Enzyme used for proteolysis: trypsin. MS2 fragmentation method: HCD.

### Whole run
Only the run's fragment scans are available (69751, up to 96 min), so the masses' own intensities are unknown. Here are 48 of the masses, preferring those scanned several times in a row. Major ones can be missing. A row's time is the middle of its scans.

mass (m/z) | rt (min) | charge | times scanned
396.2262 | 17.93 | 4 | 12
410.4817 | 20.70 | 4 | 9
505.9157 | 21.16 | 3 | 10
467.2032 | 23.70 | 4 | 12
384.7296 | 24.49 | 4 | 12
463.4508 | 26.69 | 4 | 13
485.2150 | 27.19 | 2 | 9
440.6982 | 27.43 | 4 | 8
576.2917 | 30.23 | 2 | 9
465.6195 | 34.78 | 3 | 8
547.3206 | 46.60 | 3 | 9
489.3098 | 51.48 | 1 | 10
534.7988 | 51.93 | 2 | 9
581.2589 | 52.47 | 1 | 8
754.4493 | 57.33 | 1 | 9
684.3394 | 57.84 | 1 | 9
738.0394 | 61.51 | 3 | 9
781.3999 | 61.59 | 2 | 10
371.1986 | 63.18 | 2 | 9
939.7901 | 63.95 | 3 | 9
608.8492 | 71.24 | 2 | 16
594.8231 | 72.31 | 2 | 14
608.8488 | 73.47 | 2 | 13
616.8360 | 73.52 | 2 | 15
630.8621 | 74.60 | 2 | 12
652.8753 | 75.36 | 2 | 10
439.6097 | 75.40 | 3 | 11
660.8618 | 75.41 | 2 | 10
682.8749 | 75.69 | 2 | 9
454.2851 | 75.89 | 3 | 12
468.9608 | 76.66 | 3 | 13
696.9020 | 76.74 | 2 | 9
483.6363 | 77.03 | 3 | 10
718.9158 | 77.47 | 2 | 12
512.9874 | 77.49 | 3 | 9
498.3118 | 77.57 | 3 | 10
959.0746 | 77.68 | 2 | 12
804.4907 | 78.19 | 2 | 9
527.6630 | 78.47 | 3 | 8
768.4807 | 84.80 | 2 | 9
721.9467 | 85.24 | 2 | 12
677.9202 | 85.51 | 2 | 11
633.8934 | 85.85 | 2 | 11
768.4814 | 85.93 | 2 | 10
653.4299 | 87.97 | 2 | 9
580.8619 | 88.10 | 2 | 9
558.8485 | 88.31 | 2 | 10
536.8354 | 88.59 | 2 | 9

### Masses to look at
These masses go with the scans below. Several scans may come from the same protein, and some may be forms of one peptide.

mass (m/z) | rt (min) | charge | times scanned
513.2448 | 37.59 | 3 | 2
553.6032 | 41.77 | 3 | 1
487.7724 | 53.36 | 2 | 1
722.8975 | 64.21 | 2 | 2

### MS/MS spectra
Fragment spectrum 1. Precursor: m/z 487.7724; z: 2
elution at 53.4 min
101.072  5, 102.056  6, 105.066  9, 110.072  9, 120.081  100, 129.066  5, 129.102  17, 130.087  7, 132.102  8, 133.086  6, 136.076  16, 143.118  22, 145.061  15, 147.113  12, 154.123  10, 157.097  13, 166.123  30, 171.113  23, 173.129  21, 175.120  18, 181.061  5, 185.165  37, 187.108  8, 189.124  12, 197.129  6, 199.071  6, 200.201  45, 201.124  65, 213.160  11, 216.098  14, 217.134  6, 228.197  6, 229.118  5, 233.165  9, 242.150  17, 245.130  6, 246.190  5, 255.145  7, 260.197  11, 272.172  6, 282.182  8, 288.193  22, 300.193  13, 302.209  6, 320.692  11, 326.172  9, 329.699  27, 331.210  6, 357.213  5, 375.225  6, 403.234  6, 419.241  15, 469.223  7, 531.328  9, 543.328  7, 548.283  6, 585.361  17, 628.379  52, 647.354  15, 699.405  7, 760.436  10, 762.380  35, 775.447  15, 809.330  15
Proposed sequence: VIDVEFPR [0.95]
Fragment assignments:
y1 +R 175.120
y2 +P 272.172
y3 +F 419.241
y4 +E 548.283
y5 +V 647.354
y6 +D 762.380
b2 +VI 213.160
y2-NH3 255.145
a2 185.165
a3 300.193
Imm-E 102.056
Imm-F 120.081

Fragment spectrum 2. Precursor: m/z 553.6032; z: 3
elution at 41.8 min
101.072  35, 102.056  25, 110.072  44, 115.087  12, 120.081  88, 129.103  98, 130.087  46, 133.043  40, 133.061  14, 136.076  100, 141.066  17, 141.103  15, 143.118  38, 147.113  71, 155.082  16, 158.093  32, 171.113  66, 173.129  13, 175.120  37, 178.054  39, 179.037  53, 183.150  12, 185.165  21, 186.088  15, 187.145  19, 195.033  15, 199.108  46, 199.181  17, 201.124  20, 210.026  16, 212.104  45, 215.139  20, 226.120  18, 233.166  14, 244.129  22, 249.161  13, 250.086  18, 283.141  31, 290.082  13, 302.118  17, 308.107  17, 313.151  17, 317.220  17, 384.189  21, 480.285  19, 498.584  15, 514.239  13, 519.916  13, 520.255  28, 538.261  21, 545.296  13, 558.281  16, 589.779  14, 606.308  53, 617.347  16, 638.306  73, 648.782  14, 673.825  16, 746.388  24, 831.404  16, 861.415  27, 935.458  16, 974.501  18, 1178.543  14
Proposed sequence: TPNAPGM(+15.99)LDEHYGLK [0.99]
Fragment assignments:
y1 +K 147.113
y3 +GL 317.220
y4 +Y 480.285
y5 +H 617.347
y6 +E 746.388
y7 +D 861.415
y8 +L 974.501
y10 +GM(+15.99) 1178.543
y10²⁺ 589.779
y11²⁺ +P 638.306
y12²⁺ +A 673.825
y14³⁺ +PN 519.916
b2 +TP 199.108
b3 +N 313.151
b4 +A 384.189
b6 +PG 538.261
y1-H2O 129.103
y1-NH3 130.087
y11-CH4SO²⁺ 606.308
b6-H2O 520.255
a2 171.113
int. APG 226.120
int. PNA 283.141
int. PGM(+15.99) 302.118
Imm-E 102.056
Imm-H 110.072
Imm-Y 136.076

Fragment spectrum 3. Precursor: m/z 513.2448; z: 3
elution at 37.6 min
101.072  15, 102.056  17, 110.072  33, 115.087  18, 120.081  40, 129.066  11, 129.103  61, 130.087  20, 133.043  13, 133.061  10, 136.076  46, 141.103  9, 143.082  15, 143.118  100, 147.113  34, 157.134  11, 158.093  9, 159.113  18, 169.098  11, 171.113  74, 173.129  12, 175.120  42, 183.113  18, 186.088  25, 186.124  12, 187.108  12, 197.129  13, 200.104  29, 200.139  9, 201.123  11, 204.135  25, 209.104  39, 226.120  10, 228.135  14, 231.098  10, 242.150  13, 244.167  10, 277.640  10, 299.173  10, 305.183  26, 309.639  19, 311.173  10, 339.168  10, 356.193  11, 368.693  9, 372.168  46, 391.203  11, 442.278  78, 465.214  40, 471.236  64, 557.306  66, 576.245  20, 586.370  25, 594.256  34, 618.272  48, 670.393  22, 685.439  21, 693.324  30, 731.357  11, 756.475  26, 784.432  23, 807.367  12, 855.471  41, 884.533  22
Proposed sequence: AHYVM(+15.99)LNVEC(+57.02)TGK [0.99]
Fragment assignments:
y1 +K 147.113
y2 +G 204.135
y3 +T 305.183
y4 +C(+57.02) 465.214
y5 +E 594.256
y6 +V 693.324
y7 +N 807.367
b2 +AH 209.104
b3 +Y 372.168
b4 +V 471.236
b5 +M(+15.99) 618.272
b5²⁺ 309.639
b6 +L 731.357
y1-H2O 129.103
y1-NH3 130.087
y2-H2O 186.124
y2-NH3 187.108
y5-H2O 576.245
Imm-E 102.056
Imm-H 110.072
Imm-C(cam) 133.043
Imm-Y 136.076

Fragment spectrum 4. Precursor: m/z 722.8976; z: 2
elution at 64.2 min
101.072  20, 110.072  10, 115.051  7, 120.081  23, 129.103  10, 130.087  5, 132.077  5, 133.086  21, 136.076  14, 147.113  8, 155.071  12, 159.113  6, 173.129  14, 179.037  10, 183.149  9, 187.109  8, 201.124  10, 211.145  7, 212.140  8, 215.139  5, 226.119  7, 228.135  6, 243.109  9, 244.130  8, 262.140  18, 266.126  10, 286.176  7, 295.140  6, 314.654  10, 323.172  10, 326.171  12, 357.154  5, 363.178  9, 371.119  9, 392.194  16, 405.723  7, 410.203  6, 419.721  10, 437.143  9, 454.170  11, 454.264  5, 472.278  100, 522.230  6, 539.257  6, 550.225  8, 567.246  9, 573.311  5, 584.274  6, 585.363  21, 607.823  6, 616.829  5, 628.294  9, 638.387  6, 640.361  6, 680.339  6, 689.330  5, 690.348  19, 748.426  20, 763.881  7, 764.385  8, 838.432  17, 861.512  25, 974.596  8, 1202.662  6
Proposed sequence: GGQNNLLYLPLDK [0.99]
Fragment assignments:
y1 +K 147.113
y2 +D 262.140
y4 +PL 472.278
y5 +L 585.363
y6 +Y 748.426
y7 +L 861.512
y8 +L 974.596
b2 +GG 115.051
b3 +Q 243.109
b4 +N 357.154
b6 +NL 584.274
y1-H2O 129.103
y1-NH3 130.087
y2-H2O 244.130
y4-H2O 454.264
b5-NH3 454.170
b7-NH3 680.339
int. LP-CO 183.149
int. LP 211.145
int. NL 228.135
int. PLD 326.171
Imm-Q 101.072
Imm-Y 136.076

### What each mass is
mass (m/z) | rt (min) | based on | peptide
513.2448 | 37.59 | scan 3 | AHYVM(+15.99)LNVEC(+57.02)TGK
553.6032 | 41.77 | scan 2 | TPNAPGM(+15.99)LDEHYGLK
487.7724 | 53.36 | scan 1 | VIDVEFPR
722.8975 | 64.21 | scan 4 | GGQNNLLYLPLDK